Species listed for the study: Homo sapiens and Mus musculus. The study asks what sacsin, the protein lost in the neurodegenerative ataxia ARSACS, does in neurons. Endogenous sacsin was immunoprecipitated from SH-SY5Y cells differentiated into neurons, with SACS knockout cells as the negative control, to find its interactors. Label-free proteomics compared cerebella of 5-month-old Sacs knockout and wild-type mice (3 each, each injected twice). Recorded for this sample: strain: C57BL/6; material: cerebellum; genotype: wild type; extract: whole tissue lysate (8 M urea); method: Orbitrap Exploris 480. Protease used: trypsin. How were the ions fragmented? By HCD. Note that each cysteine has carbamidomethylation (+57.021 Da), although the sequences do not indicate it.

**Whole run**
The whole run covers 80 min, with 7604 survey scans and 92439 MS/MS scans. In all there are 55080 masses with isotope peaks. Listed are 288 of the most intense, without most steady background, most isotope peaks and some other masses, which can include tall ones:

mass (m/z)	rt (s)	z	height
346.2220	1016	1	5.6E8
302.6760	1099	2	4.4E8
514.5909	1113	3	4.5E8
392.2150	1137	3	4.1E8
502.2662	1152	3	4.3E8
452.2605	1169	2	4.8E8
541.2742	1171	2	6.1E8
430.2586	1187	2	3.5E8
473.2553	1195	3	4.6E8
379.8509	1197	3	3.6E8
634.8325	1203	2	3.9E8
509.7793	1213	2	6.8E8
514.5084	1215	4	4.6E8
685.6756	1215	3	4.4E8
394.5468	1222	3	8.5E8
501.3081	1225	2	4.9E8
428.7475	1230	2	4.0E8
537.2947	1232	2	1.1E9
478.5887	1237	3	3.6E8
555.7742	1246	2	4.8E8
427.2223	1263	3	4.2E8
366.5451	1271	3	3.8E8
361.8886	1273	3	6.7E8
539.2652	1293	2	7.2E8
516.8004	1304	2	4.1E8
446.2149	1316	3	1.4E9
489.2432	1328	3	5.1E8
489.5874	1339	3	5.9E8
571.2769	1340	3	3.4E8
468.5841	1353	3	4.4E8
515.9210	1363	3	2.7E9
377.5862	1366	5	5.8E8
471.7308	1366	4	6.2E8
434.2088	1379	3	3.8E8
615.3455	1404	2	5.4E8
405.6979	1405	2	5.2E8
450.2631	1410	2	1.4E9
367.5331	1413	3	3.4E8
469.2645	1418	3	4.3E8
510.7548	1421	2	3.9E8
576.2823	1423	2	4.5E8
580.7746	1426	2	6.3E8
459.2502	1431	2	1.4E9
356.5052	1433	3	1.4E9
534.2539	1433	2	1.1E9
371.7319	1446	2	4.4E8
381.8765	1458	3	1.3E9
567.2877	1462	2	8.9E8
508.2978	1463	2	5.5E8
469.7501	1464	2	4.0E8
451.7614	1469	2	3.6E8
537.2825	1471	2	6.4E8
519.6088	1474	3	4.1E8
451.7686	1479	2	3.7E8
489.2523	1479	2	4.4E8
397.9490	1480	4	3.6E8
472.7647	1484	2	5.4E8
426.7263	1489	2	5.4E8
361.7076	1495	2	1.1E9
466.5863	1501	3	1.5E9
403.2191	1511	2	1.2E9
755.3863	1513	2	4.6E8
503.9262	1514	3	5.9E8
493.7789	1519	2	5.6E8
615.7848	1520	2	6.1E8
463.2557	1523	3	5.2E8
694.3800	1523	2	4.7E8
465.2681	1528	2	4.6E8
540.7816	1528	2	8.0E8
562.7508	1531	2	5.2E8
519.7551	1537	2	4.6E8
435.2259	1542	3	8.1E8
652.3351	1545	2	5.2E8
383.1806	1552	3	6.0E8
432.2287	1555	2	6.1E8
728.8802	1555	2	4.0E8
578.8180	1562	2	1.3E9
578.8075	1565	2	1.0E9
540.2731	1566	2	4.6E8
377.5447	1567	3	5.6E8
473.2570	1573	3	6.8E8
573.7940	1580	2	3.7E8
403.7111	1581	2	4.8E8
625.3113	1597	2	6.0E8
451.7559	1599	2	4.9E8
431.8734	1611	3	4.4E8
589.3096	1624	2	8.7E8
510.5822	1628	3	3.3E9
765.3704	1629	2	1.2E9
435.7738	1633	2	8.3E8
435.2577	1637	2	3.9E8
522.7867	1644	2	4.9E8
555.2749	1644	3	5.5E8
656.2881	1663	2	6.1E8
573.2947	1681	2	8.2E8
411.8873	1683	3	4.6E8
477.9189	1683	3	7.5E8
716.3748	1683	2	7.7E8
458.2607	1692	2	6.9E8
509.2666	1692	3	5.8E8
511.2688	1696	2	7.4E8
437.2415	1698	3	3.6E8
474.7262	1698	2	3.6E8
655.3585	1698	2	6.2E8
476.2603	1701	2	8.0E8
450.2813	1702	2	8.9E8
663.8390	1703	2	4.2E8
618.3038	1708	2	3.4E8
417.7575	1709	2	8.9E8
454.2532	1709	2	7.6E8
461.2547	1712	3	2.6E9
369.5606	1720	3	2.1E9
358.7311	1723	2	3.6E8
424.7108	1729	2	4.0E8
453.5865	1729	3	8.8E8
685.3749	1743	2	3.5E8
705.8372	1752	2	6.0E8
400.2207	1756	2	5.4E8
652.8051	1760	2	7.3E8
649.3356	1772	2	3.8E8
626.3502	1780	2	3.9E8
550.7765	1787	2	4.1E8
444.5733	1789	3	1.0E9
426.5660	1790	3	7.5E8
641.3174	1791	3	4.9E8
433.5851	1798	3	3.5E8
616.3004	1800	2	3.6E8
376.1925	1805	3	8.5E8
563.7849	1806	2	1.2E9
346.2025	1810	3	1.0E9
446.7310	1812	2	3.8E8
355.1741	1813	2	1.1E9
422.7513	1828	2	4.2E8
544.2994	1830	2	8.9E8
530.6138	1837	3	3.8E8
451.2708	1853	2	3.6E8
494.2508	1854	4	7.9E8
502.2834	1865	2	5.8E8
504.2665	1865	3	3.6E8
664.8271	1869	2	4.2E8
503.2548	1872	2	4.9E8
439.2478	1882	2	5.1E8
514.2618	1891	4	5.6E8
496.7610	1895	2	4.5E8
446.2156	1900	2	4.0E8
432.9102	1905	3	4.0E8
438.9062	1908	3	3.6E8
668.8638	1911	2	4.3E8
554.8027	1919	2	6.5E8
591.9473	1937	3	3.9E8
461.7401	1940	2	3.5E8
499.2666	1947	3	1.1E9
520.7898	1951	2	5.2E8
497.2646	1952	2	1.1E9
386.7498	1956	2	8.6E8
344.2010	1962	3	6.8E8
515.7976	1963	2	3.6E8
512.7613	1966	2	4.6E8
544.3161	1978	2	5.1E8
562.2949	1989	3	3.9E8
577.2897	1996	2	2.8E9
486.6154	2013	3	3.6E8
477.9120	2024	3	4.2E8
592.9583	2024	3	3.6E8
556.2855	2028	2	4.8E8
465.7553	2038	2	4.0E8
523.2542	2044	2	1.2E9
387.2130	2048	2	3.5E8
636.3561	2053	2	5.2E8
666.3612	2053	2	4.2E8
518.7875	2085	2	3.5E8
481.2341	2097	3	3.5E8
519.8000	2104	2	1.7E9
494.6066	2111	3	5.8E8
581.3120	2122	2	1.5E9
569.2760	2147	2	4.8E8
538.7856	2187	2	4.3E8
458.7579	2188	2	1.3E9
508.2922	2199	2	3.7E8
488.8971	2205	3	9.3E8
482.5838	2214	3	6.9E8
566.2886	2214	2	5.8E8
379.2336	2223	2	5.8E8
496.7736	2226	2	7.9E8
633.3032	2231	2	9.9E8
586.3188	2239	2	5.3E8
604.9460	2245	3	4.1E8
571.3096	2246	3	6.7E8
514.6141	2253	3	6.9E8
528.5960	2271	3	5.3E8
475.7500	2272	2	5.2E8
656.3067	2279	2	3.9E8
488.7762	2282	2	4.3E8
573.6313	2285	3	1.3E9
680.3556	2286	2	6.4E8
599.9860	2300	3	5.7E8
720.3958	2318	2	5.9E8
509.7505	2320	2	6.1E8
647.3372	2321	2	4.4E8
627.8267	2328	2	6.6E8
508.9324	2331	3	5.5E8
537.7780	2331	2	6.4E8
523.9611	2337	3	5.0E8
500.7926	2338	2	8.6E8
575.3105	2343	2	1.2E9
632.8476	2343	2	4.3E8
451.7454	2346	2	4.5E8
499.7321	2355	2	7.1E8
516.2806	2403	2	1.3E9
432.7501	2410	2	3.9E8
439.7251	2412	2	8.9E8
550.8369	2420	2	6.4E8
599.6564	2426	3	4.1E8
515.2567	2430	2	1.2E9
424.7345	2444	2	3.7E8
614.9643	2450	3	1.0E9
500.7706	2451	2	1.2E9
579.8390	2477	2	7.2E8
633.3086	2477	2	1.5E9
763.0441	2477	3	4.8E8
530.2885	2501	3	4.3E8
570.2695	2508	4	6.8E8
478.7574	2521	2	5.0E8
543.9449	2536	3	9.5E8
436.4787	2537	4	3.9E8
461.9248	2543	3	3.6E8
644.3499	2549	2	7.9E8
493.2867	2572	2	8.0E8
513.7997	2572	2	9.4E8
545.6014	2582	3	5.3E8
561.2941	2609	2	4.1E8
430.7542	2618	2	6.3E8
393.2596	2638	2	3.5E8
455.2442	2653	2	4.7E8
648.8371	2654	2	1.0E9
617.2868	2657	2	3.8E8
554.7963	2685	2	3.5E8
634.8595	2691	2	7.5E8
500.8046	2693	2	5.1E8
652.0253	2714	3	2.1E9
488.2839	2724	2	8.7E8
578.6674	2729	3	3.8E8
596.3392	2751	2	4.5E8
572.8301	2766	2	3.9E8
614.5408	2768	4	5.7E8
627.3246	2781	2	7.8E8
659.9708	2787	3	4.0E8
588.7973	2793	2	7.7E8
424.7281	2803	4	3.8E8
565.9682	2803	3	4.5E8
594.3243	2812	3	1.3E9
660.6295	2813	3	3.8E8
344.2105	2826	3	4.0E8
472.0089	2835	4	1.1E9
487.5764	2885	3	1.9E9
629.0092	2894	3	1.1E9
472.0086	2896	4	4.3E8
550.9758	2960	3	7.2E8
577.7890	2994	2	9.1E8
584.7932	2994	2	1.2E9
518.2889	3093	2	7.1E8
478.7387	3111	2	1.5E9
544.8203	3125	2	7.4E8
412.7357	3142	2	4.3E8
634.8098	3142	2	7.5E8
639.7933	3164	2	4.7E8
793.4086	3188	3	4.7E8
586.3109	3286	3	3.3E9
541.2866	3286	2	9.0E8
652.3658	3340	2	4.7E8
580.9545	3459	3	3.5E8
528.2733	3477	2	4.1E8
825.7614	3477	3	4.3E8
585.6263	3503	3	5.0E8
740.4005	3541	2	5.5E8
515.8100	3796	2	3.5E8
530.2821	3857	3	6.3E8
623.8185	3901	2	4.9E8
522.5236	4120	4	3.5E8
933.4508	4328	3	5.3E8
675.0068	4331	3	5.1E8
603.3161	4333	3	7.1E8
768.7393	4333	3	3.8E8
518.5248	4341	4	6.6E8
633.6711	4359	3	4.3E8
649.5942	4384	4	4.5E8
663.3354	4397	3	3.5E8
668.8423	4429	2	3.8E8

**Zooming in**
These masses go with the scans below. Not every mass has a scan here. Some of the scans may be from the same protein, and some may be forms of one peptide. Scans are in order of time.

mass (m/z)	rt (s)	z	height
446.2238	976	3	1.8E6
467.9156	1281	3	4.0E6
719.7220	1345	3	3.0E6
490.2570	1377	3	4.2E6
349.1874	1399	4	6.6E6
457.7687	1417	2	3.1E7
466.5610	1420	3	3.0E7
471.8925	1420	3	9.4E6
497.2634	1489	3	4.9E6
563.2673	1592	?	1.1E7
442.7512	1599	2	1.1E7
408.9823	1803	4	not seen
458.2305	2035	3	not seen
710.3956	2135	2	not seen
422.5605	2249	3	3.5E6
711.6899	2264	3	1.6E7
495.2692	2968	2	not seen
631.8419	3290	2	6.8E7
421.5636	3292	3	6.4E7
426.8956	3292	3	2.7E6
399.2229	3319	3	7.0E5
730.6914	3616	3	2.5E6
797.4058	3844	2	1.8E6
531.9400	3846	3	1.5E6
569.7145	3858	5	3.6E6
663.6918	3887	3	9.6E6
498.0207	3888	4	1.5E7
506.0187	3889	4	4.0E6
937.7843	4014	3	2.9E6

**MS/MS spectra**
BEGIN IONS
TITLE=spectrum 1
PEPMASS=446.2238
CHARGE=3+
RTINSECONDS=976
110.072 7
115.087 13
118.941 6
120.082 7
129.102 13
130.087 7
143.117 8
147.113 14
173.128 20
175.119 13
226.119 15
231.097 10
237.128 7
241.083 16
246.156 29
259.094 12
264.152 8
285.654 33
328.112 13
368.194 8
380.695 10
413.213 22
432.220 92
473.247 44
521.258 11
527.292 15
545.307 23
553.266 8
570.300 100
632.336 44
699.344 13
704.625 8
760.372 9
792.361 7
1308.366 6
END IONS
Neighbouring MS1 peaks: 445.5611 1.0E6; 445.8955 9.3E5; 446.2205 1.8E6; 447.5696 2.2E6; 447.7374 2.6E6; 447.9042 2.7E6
Explained peaks: 175.119 -> y1 +R, 473.247 -> y4 +PNS, 237.128 -> y4^2, 570.300 -> y5 +P, 285.654 -> y5^2, 699.344 -> y6 +E, 413.213 -> b5
Peptide call: LQGGGPQEPPNSR, 0.90
Protein: a variant or close relative of Kinesin light chain 2 (Klc2, O88448)

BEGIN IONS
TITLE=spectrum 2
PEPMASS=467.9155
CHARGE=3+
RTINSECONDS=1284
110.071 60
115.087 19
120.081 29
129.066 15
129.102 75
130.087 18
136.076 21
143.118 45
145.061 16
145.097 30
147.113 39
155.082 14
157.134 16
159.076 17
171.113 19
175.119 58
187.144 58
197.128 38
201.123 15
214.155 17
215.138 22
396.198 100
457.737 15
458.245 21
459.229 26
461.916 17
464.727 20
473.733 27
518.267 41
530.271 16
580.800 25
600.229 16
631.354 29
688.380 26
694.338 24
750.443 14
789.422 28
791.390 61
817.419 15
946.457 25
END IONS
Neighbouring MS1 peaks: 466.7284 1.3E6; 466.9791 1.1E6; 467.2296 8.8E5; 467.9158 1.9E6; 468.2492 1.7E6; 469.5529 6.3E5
Explained peaks: 147.113 -> y1 +K, 631.354 -> y5, 688.380 -> y6 +G, 817.419 -> y7 +E, 946.457 -> y8 +E, 473.733 -> y8^2, 530.271 -> y9^2 +I, 580.800 -> y10^2 +T, 129.102 -> y1-18, 130.087 -> y1-17, 201.123 -> y2-17, 464.727 -> y8-18^2, 214.155 -> a2, 461.916 -> prec-18^3
Peptide call: QITIEEGEQRAK, 0.99
Protein: Ras-related protein Rab-6B (Rab6b, P61294)

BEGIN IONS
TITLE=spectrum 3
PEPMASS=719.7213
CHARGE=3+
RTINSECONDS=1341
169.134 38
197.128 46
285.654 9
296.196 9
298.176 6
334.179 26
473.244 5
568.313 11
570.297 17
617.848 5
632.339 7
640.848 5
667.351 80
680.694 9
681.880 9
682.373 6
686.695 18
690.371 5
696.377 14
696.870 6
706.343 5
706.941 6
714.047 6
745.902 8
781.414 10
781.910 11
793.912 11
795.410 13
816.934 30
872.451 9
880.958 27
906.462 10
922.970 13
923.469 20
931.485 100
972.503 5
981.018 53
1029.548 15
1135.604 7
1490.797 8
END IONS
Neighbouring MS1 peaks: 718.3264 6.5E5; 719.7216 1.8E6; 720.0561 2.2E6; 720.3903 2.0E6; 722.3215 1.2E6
Explained peaks: 473.244 -> y4, 570.297 -> y5 +P, 285.654 -> y5^2, 667.351 -> y6 +P, 334.179 -> y6^2, 795.410 -> y7 +Q, 923.469 -> y8 +Q, 781.414 -> y14^2, 816.934 -> y15^2 +A, 880.958 -> y16^2 +Q, 931.485 -> y17^2 +T, 981.018 -> y18^2 +V, 1029.548 -> y19^2 +P, 686.695 -> y19^3, 197.128 -> b2 +VP, 296.196 -> b3 +V, 568.313 -> b11^2, 617.848 -> b12^2 +V, 681.880 -> b13^2 +Q, 1490.797 -> b14 +Q, 745.902 -> b14^2, 872.451 -> y16-17^2, 922.970 -> y17-17^2, 972.503 -> y18-17^2, 169.134 -> a2, 714.047 -> prec-17^3, 298.176 -> internal PVT, 781.910 -> y14^2 isotope
Peptide call: VPVTQATRGPQVQQPPPSNR, 0.99
Protein: Protein transport protein Sec23A (Sec23a, Q01405)

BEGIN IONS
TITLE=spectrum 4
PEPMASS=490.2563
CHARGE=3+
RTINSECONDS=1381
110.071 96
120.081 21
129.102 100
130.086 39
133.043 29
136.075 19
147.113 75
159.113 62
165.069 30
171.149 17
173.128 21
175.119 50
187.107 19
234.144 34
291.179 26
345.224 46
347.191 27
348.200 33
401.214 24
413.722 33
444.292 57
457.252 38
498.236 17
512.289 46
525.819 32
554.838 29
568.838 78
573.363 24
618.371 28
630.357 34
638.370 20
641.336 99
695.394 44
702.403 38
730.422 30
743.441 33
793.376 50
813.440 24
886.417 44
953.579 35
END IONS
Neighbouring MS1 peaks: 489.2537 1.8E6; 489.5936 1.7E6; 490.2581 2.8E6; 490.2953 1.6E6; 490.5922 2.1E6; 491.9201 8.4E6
Explained peaks: 175.119 -> y1 +R, 401.214 -> y3 +PE, 630.357 -> y5 +TK, 743.441 -> y6 +I, 953.579 -> y8 +PI, 525.819 -> y9^2 +P, 133.043 -> a1
Peptide call: CGSGGPPIITKPER, 0.90
Protein: Metabotropic glutamate receptor 4 (Grm4, Q68EF4)

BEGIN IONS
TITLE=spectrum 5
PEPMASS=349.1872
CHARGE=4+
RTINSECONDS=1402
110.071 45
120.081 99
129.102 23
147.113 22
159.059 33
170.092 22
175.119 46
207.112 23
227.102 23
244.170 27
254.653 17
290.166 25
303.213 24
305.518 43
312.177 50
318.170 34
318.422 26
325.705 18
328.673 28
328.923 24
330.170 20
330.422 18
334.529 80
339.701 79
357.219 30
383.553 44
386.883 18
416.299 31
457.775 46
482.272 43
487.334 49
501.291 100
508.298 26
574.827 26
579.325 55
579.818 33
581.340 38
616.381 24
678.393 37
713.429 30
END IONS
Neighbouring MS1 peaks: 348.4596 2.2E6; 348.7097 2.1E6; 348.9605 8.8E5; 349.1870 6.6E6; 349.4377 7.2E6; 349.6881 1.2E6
Explained peaks: 175.119 -> y1 +R, 312.177 -> y2 +H, 508.298 -> y4 +PV, 254.653 -> y4^2, 457.775 -> y7^2 +HRL, 305.518 -> y7^3, 501.291 -> y8^2 +S, 334.529 -> y8^3, 574.827 -> y9^2 +F, 383.553 -> y9^3, 110.071 -> Imm-H, 120.081 -> Imm-F
Peptide call: NMFSHRLPVHR, 0.99
Protein: Phosphatidylinositol 5-phosphate 4-kinase type-2 gamma (Pip4k2c, Q91XU3)

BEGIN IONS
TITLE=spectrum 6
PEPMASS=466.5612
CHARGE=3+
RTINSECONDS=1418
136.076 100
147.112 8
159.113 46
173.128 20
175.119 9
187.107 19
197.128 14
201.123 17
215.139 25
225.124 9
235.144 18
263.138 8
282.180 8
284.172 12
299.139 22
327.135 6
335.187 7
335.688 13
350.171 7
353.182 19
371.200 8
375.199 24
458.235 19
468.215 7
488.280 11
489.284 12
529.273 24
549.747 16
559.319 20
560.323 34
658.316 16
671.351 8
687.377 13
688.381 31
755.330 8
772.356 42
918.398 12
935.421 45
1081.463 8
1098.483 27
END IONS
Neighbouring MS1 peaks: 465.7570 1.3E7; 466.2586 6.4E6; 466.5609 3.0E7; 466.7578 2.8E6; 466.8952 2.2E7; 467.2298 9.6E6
Explained peaks: 147.112 -> y1 +K, 284.172 -> y2 +H, 371.200 -> y3 +S, 458.235 -> y4 +S, 529.273 -> y5 +A, 658.316 -> y6 +E, 772.356 -> y7 +N, 935.421 -> y8 +Y, 468.215 -> y8^2, 1098.483 -> y9 +Y, 549.747 -> y9^2, 201.123 -> b2 +IS, 755.330 -> y7-17, 918.398 -> y8-17, 1081.463 -> y9-17, 282.180 -> b3-18, 173.128 -> a2, 159.113 -> internal SV-28, 187.107 -> internal SV, 235.144 -> internal VY-28, 263.138 -> internal VY, 299.139 -> internal YY-28, 327.135 -> internal YY, 350.171 -> internal SVY, 136.076 -> Imm-Y
Peptide call: ISVYYNEASSHK, 0.99
Protein: Tubulin beta-3 chain (Tubb3, Q9ERD7)

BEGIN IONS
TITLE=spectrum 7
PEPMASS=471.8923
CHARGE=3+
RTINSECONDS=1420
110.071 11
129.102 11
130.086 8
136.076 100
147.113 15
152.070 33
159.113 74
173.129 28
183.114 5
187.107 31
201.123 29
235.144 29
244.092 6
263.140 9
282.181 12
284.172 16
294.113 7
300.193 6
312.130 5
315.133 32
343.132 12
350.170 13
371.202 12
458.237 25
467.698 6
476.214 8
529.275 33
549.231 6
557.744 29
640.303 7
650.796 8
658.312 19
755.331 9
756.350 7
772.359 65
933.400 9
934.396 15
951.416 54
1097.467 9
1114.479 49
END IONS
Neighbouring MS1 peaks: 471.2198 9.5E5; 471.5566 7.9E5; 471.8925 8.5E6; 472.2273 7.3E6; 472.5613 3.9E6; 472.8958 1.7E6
Explained peaks: none
Peptide call: unknown

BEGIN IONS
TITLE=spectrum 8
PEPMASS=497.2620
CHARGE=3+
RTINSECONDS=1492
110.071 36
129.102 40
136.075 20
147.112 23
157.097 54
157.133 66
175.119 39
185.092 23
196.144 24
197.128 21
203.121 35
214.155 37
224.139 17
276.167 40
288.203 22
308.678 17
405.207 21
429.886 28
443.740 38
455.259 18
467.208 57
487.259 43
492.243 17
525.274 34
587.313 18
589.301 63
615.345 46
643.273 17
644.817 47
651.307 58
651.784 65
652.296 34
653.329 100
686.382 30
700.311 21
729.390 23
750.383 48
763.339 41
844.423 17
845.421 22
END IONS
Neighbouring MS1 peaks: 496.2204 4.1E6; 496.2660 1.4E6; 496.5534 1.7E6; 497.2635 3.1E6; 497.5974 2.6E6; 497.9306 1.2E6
Explained peaks: 175.119 -> y1 +R, 288.203 -> y2 +L, 443.740 -> y7^2, 525.274 -> y8^2 +Y, 589.301 -> y9^2 +Q, 653.329 -> y10^2 +Q, 644.817 -> y10-17^2, 157.133 -> a2, 136.075 -> Imm-Y
Peptide call: ALQQYPSERELR, 0.99
Protein: Tripartite motif-containing 9 (Trim9, A0A6I8MWZ7)

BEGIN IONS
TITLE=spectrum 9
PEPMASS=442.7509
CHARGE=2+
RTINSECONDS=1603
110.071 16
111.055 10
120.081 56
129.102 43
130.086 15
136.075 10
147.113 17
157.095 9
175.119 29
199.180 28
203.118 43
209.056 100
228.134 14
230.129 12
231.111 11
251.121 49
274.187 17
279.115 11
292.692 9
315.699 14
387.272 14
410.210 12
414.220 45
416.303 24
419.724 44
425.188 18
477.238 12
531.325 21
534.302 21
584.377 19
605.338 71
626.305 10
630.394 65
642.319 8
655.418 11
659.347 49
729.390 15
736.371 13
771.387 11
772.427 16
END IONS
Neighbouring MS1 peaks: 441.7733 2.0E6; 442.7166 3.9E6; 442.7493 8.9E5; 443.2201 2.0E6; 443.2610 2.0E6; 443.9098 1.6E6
Explained peaks: none
Peptide call: not identified

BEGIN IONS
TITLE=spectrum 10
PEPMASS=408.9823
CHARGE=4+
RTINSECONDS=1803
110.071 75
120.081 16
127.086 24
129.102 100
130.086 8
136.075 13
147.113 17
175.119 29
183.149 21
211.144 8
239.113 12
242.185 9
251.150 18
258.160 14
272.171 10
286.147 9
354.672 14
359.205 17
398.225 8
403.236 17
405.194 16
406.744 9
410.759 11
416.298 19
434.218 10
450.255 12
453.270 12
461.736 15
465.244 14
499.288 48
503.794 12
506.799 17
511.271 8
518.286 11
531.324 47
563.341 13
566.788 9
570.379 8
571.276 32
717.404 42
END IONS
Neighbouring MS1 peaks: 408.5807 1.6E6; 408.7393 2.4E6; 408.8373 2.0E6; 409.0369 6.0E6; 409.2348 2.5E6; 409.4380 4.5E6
Explained peaks: 175.119 -> y1 +R, 130.086 -> y3^3 +RG, 453.270 -> y8^2, 503.794 -> y9^2 +T, 499.288 -> y13^3, 518.286 -> y4-17, 110.071 -> Imm-H, 120.081 -> Imm-F, 136.075 -> Imm-Y
Peptide call: HGRYLTVATVFRGR, 0.90
Protein: Tubulin beta-3 chain (Tubb3, Q9ERD7)

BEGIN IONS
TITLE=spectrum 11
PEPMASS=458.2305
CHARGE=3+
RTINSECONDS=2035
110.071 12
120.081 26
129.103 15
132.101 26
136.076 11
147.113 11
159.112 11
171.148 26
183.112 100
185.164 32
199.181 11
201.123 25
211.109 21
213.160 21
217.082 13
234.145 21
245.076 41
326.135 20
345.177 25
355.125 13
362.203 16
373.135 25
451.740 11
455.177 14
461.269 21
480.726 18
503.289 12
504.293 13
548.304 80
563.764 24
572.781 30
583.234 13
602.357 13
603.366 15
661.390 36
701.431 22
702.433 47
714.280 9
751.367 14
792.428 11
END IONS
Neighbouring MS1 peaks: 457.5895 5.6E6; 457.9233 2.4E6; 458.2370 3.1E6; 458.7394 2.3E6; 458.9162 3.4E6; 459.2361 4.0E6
Explained peaks: 147.113 -> y1 +K, 234.145 -> y2 +S, 362.203 -> y3 +Q, 572.781 -> y10^2, 455.177 -> b4, 583.234 -> b5 +Q, 714.280 -> b6 +M, 129.103 -> y1-18, 345.177 -> y3-17, 211.109 -> b2-18, 326.135 -> b3-18, 201.123 -> a2, 355.125 -> internal DE[-18.0106]Q
Peptide call: EVDE[-18.0106]QMLAIQSK, 0.35; alternatively EVD[-18.0106]EQMLAIQSK, 0.25; alternatively E[-18.0106]VDEQMLAIQSK, 0.10
The fragments leave the site open.
Protein: Tubulin beta-3 chain (Tubb3, Q9ERD7) (or a close relative), if the peptide is right

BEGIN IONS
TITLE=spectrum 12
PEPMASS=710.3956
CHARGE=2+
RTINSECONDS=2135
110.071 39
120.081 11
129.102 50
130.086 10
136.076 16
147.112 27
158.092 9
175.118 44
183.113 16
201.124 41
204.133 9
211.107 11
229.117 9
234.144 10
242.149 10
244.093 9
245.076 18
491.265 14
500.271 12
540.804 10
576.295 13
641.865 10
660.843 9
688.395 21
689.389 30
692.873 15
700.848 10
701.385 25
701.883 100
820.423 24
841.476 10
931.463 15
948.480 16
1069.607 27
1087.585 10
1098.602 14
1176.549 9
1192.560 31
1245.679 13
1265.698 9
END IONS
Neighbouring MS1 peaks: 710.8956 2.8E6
Explained peaks: 175.118 -> y1 +R, 1069.607 -> y9, 641.865 -> y11^2 +GR, 500.271 -> b9^2, 1098.602 -> b10 +V, 1245.679 -> b11 +F, 158.092 -> y1-17, 1265.698 -> y11-17, 491.265 -> b9-18^2, 540.804 -> b10-18^2, 701.385 -> prec-18^2, 701.883 -> prec-17^2, 183.113 -> internal TV-18, 201.124 -> internal TV, 110.071 -> Imm-H, 120.081 -> Imm-F, 136.076 -> Imm-Y
Peptide call: HGRYLTVATVFR, 0.90
Protein: Tubulin beta-3 chain (Tubb3, Q9ERD7) (or a close relative)

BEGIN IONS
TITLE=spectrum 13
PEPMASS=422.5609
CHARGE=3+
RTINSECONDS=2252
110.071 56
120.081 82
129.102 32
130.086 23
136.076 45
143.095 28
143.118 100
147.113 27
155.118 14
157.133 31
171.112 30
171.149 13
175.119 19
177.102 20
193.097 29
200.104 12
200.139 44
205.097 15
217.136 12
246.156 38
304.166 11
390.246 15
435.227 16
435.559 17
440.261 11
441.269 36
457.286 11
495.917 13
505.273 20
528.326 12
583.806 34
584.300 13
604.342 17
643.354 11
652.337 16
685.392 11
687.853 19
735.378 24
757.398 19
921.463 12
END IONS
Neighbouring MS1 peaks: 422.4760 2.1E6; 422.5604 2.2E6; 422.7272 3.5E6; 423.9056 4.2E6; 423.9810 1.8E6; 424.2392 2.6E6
Explained peaks: 147.113 -> y1 +K, 390.246 -> y3 +SR, 505.273 -> y4 +D, 604.342 -> y5 +V, 735.378 -> y6 +M, 129.102 -> y1-18, 130.086 -> y1-17, 200.139 -> a2, 304.166 -> internal GFV, 120.081 -> Imm-F
Peptide call: NIGFVMVDSRK, 0.99
Protein: Calsequestrin-2 (Casq2, O09161)

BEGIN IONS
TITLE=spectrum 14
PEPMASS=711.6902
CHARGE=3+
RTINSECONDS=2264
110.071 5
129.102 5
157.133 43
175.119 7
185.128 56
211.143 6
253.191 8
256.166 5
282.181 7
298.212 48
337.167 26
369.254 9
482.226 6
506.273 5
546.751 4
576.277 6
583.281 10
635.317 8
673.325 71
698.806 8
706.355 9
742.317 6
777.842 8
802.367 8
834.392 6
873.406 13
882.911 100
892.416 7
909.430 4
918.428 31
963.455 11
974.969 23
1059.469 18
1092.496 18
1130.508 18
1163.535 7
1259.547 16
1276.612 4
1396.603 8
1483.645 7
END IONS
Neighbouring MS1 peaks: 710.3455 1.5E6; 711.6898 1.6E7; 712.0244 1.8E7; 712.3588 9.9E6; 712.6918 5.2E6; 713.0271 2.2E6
Explained peaks: 175.119 -> y1 +R, 576.277 -> y5, 673.325 -> y6 +P, 337.167 -> y6^2, 802.367 -> y7 +E, 873.406 -> y8 +A, 1059.469 -> y10 +GE, 1130.508 -> y11 +A, 1259.547 -> y12 +E, 1396.603 -> y13 +H, 698.806 -> y13^2, 1483.645 -> y14 +S, 742.317 -> y14^2, 777.842 -> y15^2 +A, 882.911 -> y17^2 +PL, 918.428 -> y18^2 +A, 974.969 -> y19^2 +L, 185.128 -> b2 +AL, 298.212 -> b3 +L, 369.254 -> b4 +A, 909.430 -> y18-18^2, 157.133 -> a2, 211.143 -> internal PL, 282.181 -> internal LAP, 506.273 -> internal PLASH, 635.317 -> internal PLASHE, 110.071 -> Imm-H
Peptide call: ALLAPLASHEAGEAEPGSQER, 0.99
Protein: Kinesin light chain 2 (Klc2, O88448)

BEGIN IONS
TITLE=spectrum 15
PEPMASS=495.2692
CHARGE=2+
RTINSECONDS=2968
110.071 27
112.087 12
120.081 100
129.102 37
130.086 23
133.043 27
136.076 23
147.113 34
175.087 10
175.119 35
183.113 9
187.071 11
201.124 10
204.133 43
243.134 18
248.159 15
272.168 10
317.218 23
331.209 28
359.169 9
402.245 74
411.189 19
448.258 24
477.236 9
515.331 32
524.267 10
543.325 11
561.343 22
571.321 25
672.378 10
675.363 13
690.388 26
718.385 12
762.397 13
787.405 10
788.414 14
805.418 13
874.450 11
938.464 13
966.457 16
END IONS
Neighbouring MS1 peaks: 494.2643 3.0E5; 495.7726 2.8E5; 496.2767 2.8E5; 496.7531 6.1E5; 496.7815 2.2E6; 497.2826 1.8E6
Explained peaks: 147.113 -> y1 +K, 204.133 -> y2 +G, 317.218 -> y3 +I, 448.258 -> y4 +M, 561.343 -> y5 +I, 690.388 -> y6 +E, 187.071 -> b2 +EG, 129.102 -> y1-18, 130.086 -> y1-17, 672.378 -> y6-18, 411.189 -> b4-18, 524.267 -> b5-18
Peptide call: EGLEIMIGK, 0.99
Protein: Ubiquitin carboxyl-terminal hydrolase CYLD (Cyld, Q80TQ2)

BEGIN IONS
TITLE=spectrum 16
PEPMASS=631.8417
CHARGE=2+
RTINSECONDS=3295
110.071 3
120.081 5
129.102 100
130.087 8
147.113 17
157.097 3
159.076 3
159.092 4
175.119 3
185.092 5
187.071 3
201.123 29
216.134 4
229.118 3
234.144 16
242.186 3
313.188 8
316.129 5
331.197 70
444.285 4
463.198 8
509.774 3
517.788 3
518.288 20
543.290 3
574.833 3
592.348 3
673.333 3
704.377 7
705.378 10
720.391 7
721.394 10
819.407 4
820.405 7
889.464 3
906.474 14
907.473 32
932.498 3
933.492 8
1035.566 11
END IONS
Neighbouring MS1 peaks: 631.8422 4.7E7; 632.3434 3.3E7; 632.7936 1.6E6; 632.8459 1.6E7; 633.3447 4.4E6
Explained peaks: 147.113 -> y1 +K, 234.144 -> y2 +S, 331.197 -> y3 +P, 444.285 -> y4 +I, 720.391 -> y6 +EF, 906.474 -> y7 +W, 517.788 -> y8^2 +K, 229.118 -> b2 +DI, 543.290 -> b4 +KW, 819.407 -> b6 +EF, 932.498 -> b7 +I, 129.102 -> y1-18, 130.087 -> y1-17, 216.134 -> y2-18, 313.188 -> y3-18, 201.123 -> a2, 157.097 -> internal PS-28, 185.092 -> internal PS, 242.186 -> internal IK, 316.129 -> internal WE, 463.198 -> internal WEF, 120.081 -> Imm-F, 159.092 -> Imm-W
Peptide call: DIKWEFIPSK, 0.99
Protein: V-type proton ATPase catalytic subunit A (Atp6v1a, P50516)

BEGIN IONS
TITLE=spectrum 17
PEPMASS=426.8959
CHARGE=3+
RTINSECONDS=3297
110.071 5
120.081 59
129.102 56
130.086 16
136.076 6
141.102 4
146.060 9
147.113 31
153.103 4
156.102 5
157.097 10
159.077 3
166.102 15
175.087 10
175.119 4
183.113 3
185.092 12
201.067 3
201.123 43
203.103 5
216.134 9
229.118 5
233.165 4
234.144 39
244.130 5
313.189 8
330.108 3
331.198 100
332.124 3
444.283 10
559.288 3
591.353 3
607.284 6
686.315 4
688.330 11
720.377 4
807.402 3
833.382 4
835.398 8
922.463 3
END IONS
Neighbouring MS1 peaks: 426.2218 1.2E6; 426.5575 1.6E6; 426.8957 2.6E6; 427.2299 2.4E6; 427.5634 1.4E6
Compared with scan 16, the neutral mass is about 16.00 Da heavier. Shared peaks include that scan's b2, y1, y2, y3 and y4. Moved by the same mass: that scan's b4 to 559.288, b6 to 835.398, y7 to 922.463.
Explained peaks: 147.113 -> y1 +K, 234.144 -> y2 +S, 331.198 -> y3 +P, 166.102 -> y3^2, 444.283 -> y4 +I, 591.353 -> y5 +F, 922.463 -> y7 +W[+15.9949]E, 229.118 -> b2 +DI, 559.288 -> b4 +KW[+15.9949], 688.330 -> b5 +E, 835.398 -> b6 +F, 129.102 -> y1-18, 130.086 -> y1-17, 216.134 -> y2-18, 313.189 -> y3-18, 157.097 -> y3-18^2, 201.123 -> a2, 807.402 -> a6, 185.092 -> internal PS, 332.124 -> internal W[+15.9949]E, 607.284 -> internal KW[+15.9949]EF, 120.081 -> Imm-F
Peptide call: DIKW[+15.9949]EFIPSK, 0.90
Protein: V-type proton ATPase catalytic subunit A (Atp6v1a, P50516)

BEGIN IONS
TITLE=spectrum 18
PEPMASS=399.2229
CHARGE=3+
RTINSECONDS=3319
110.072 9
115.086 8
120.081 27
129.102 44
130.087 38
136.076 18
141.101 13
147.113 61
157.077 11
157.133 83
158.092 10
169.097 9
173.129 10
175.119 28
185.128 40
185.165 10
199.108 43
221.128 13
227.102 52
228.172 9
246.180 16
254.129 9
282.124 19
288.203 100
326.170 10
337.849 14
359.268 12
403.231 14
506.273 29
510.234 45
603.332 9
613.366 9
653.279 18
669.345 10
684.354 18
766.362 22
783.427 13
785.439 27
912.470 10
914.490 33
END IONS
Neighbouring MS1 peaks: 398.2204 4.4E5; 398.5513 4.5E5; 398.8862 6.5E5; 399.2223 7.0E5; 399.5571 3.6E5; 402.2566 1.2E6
Explained peaks: none
Peptide call: unidentified

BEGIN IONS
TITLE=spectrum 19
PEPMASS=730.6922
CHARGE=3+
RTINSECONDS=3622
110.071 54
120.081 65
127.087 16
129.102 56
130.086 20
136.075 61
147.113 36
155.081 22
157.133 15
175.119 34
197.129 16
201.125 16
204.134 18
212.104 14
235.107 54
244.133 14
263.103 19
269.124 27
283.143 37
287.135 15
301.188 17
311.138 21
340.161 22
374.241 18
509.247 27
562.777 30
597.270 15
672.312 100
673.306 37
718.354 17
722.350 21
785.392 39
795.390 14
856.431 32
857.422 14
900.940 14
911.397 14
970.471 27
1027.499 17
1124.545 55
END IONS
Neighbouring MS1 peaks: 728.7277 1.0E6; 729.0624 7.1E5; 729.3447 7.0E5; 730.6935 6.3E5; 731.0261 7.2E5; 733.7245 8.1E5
Explained peaks: 175.119 -> y1 +R, 509.247 -> y4 +YGN, 672.312 -> y5 +Y, 785.392 -> y6 +I, 856.431 -> y7 +A, 970.471 -> y8 +N, 1027.499 -> y9 +G, 1124.545 -> y10 +P, 562.777 -> y10^2, 311.138 -> b2 +FY, 597.270 -> b5 +SQA, 283.143 -> a2, 127.087 -> internal PG-28, 155.081 -> internal PG, 212.104 -> internal NP, 269.124 -> internal NPG, 287.135 -> internal SQA, 340.161 -> internal PGNA, 120.081 -> Imm-F, 136.075 -> Imm-Y
Peptide call: FYSQAIELNPGNAIYYGNR, 0.99
Protein: Serine/threonine-protein phosphatase 5 (Ppp5c, Q60676)

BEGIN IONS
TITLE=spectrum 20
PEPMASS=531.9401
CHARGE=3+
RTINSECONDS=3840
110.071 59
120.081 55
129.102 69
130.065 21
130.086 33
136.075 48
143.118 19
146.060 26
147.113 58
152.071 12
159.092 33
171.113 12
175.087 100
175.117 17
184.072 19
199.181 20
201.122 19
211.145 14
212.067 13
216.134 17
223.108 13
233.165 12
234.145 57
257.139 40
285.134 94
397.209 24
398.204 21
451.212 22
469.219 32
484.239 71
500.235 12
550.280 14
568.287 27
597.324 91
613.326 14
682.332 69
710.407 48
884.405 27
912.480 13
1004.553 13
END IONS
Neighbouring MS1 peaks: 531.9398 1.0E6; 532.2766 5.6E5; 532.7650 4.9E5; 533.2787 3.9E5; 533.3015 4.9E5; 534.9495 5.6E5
Explained peaks: 147.113 -> y1 +K, 234.145 -> y2 +S, 397.209 -> y3 +Y, 484.239 -> y4 +S, 597.324 -> y5 +I, 710.407 -> y6 +L, 912.480 -> y7 +W[+15.9949], 285.134 -> b2 +HF, 469.219 -> b4 +PS, 568.287 -> b5 +V, 682.332 -> b6 +N, 884.405 -> b7 +W[+15.9949], 129.102 -> y1-18, 130.086 -> y1-17, 216.134 -> y2-18, 451.212 -> b4-18, 550.280 -> b5-18, 257.139 -> a2, 201.122 -> internal IS, 398.204 -> internal PSVN, 110.071 -> Imm-H, 120.081 -> Imm-F, 136.075 -> Imm-Y, 159.092 -> Imm-W
Peptide call: HFPSVNW[+15.9949]LISYSK, 0.90
Protein: V-type proton ATPase catalytic subunit A (Atp6v1a, P50516)

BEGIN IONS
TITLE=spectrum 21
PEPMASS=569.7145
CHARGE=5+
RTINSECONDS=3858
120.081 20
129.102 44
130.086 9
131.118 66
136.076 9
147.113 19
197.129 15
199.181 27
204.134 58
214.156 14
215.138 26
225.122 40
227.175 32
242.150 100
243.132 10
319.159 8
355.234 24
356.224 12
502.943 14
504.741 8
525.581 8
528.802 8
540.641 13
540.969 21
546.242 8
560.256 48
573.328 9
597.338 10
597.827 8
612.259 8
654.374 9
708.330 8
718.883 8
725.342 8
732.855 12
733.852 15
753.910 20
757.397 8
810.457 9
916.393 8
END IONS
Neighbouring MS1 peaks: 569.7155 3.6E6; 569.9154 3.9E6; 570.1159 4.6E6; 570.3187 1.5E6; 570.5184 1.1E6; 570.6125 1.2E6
Explained peaks: none
Peptide call: none found

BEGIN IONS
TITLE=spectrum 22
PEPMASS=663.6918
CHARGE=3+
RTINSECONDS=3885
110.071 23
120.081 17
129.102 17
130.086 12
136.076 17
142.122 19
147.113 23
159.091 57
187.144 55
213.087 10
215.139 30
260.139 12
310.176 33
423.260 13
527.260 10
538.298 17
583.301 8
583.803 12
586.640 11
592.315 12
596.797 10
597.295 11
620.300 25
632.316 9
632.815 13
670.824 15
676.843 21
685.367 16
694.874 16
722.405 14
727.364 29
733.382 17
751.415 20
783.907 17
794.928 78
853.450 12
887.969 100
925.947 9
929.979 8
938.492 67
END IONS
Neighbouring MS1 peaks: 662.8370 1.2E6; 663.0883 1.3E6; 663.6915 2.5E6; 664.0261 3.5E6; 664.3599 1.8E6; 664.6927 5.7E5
Explained peaks: 147.113 -> y1 +K, 310.176 -> y2 +Y, 423.260 -> y3 +L, 722.405 -> y6 +GEI, 853.450 -> y7 +M, 694.874 -> y11^2, 751.415 -> y12^2 +I, 794.928 -> y13^2 +S, 887.969 -> y14^2 +W, 592.315 -> y14^3, 938.492 -> y15^2 +T, 215.139 -> b2 +IT, 727.364 -> b12^2, 783.907 -> b13^2 +I, 129.102 -> y1-18, 130.086 -> y1-17, 929.979 -> y15-17^2, 187.144 -> a2, 110.071 -> Imm-H, 136.076 -> Imm-Y, 159.091 -> Imm-W
Peptide call: ITWSIIREHMGEILYK, 0.99
Protein: V-type proton ATPase catalytic subunit A (Atp6v1a, P50516)

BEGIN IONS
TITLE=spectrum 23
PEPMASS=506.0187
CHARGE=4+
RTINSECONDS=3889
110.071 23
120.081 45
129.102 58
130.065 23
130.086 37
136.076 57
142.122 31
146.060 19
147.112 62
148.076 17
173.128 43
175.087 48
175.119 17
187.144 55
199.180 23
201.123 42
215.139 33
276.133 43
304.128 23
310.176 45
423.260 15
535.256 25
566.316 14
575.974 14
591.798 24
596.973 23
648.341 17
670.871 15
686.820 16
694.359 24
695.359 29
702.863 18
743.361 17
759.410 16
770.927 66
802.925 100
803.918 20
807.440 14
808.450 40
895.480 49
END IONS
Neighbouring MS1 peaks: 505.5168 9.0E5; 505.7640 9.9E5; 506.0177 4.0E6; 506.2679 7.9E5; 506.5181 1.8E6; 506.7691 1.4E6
Against scan 22, this peptide measures about 31.99 Da heavier. Shared peaks include scan 22's b2, y1, y2 and y3. Moved by the same mass, divided by the ion's charge: that scan's b12^2 to 743.361.
Explained peaks: 147.112 -> y1 +K, 310.176 -> y2 +Y, 423.260 -> y3 +L, 702.863 -> y11^2, 759.410 -> y12^2 +I, 802.925 -> y13^2 +S, 215.139 -> b2 +IT, 743.361 -> b12^2, 129.102 -> y1-18, 130.086 -> y1-17, 670.871 -> y11-64^2, 694.359 -> y11-17^2, 770.927 -> y13-64^2, 187.144 -> a2, 110.071 -> Imm-H, 136.076 -> Imm-Y
Peptide call: ITW[+15.9949]SIIREHM[+15.9949]GEILYK, 0.80; alternatively ITW[+15.9949]SIIREH[+15.9949]MGEILYK, 0.05
The fragments leave the site open.
Protein: V-type proton ATPase catalytic subunit A (Atp6v1a, P50516)

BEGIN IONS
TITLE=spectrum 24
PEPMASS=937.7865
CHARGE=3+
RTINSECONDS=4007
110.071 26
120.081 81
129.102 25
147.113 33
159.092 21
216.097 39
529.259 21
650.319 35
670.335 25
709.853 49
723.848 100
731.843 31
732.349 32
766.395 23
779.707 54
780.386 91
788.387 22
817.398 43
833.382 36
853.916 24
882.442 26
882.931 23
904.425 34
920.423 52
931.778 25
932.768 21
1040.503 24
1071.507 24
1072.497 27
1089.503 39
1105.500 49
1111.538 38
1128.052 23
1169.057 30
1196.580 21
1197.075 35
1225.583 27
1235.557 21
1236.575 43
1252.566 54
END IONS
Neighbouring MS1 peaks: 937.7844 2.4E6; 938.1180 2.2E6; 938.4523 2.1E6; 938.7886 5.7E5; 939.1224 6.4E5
Explained peaks: 147.113 -> y1 +K, 833.382 -> y8, 920.423 -> y9 +S, 1105.500 -> y11 +GQ, 1252.566 -> y12 +F, 1071.507 -> y19^2, 1128.052 -> y20^2 +L, 216.097 -> b3 +SGA, 670.335 -> b7, 817.398 -> b8 +F, 650.319 -> b12^2, 723.848 -> b13^2 +F, 780.386 -> b14^2 +I, 853.916 -> b15^2 +F, 882.442 -> b16^2 +G, 1196.580 -> b23^2, 129.102 -> y1-18, 1235.557 -> y12-17, 931.778 -> prec-18^3, 110.071 -> Imm-H, 120.081 -> Imm-F, 159.092 -> Imm-W, 1197.075 -> b23^2 isotope
Peptide call: SGAFGHLFRPDNFIFGQSGAGNNW[+15.9949]AK, 0.65
Protein: Tubulin beta-3 chain (Tubb3, Q9ERD7), if the peptide is right

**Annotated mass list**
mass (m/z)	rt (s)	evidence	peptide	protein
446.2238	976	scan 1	LQGGGPQEPPNSR	a variant or close relative of Klc2
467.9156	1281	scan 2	QITIEEGEQRAK	Rab6b
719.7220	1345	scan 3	VPVTQATRGPQVQQPPPSNR	Sec23a
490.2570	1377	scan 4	CGSGGPPIITKPER	Grm4
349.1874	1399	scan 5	NMFSHRLPVHR	Pip4k2c
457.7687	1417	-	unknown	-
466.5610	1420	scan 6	ISVYYNEASSHK	Tubb3
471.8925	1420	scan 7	unknown	-
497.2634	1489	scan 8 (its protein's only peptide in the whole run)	ALQQYPSERELR	Trim9 (rests on one peptide)
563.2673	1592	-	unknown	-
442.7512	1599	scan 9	unknown	-
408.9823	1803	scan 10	HGRYLTVATVFRGR	Tubb3
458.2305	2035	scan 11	EVDE[-18.0106]QMLAIQSK (only a guess)	Tubb3 (or a close relative), if the peptide is right
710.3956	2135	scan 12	HGRYLTVATVFR	Tubb3 (or a close relative)
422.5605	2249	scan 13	NIGFVMVDSRK	Casq2
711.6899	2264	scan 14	ALLAPLASHEAGEAEPGSQER	Klc2
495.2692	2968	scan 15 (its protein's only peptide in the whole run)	EGLEIMIGK	Cyld (rests on one peptide)
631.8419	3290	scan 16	DIKWEFIPSK	Atp6v1a
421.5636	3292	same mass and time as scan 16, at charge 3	DIKWEFIPSK	Atp6v1a
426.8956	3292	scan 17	DIKW[+15.9949]EFIPSK	Atp6v1a
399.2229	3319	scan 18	unknown	-
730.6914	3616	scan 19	FYSQAIELNPGNAIYYGNR	Ppp5c
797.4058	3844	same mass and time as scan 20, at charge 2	HFPSVNW[+15.9949]LISYSK	Atp6v1a
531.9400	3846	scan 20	HFPSVNW[+15.9949]LISYSK	Atp6v1a
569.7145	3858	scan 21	unknown	-
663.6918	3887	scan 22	ITWSIIREHMGEILYK	Atp6v1a
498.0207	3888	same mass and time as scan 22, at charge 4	ITWSIIREHMGEILYK	Atp6v1a
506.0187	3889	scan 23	ITW[+15.9949]SIIREHM[+15.9949]GEILYK (site uncertain)	Atp6v1a
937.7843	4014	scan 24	SGAFGHLFRPDNFIFGQSGAGNNW[+15.9949]AK (uncertain)	Tubb3, if the peptide is right

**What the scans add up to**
- Scans 1 and 14: 2 peptides of Kinesin light chain 2 (Klc2, O88448) or of its close relatives.
- Scans 6, 10 and 12: 3 peptides of Tubulin beta-3 chain (Tubb3, Q9ERD7). These scans cover residues 47-58 and 307-320 of its 450 residues. 1 of the peptides could also come from a close relative. Scans 11 and 24 may belong here too.
- Scans 16, 17, 20, 22 and 23: 3 peptides of V-type proton ATPase catalytic subunit A (Atp6v1a, P50516). These scans cover residues 130-139, 444-456 and 565-580 of its 617 residues.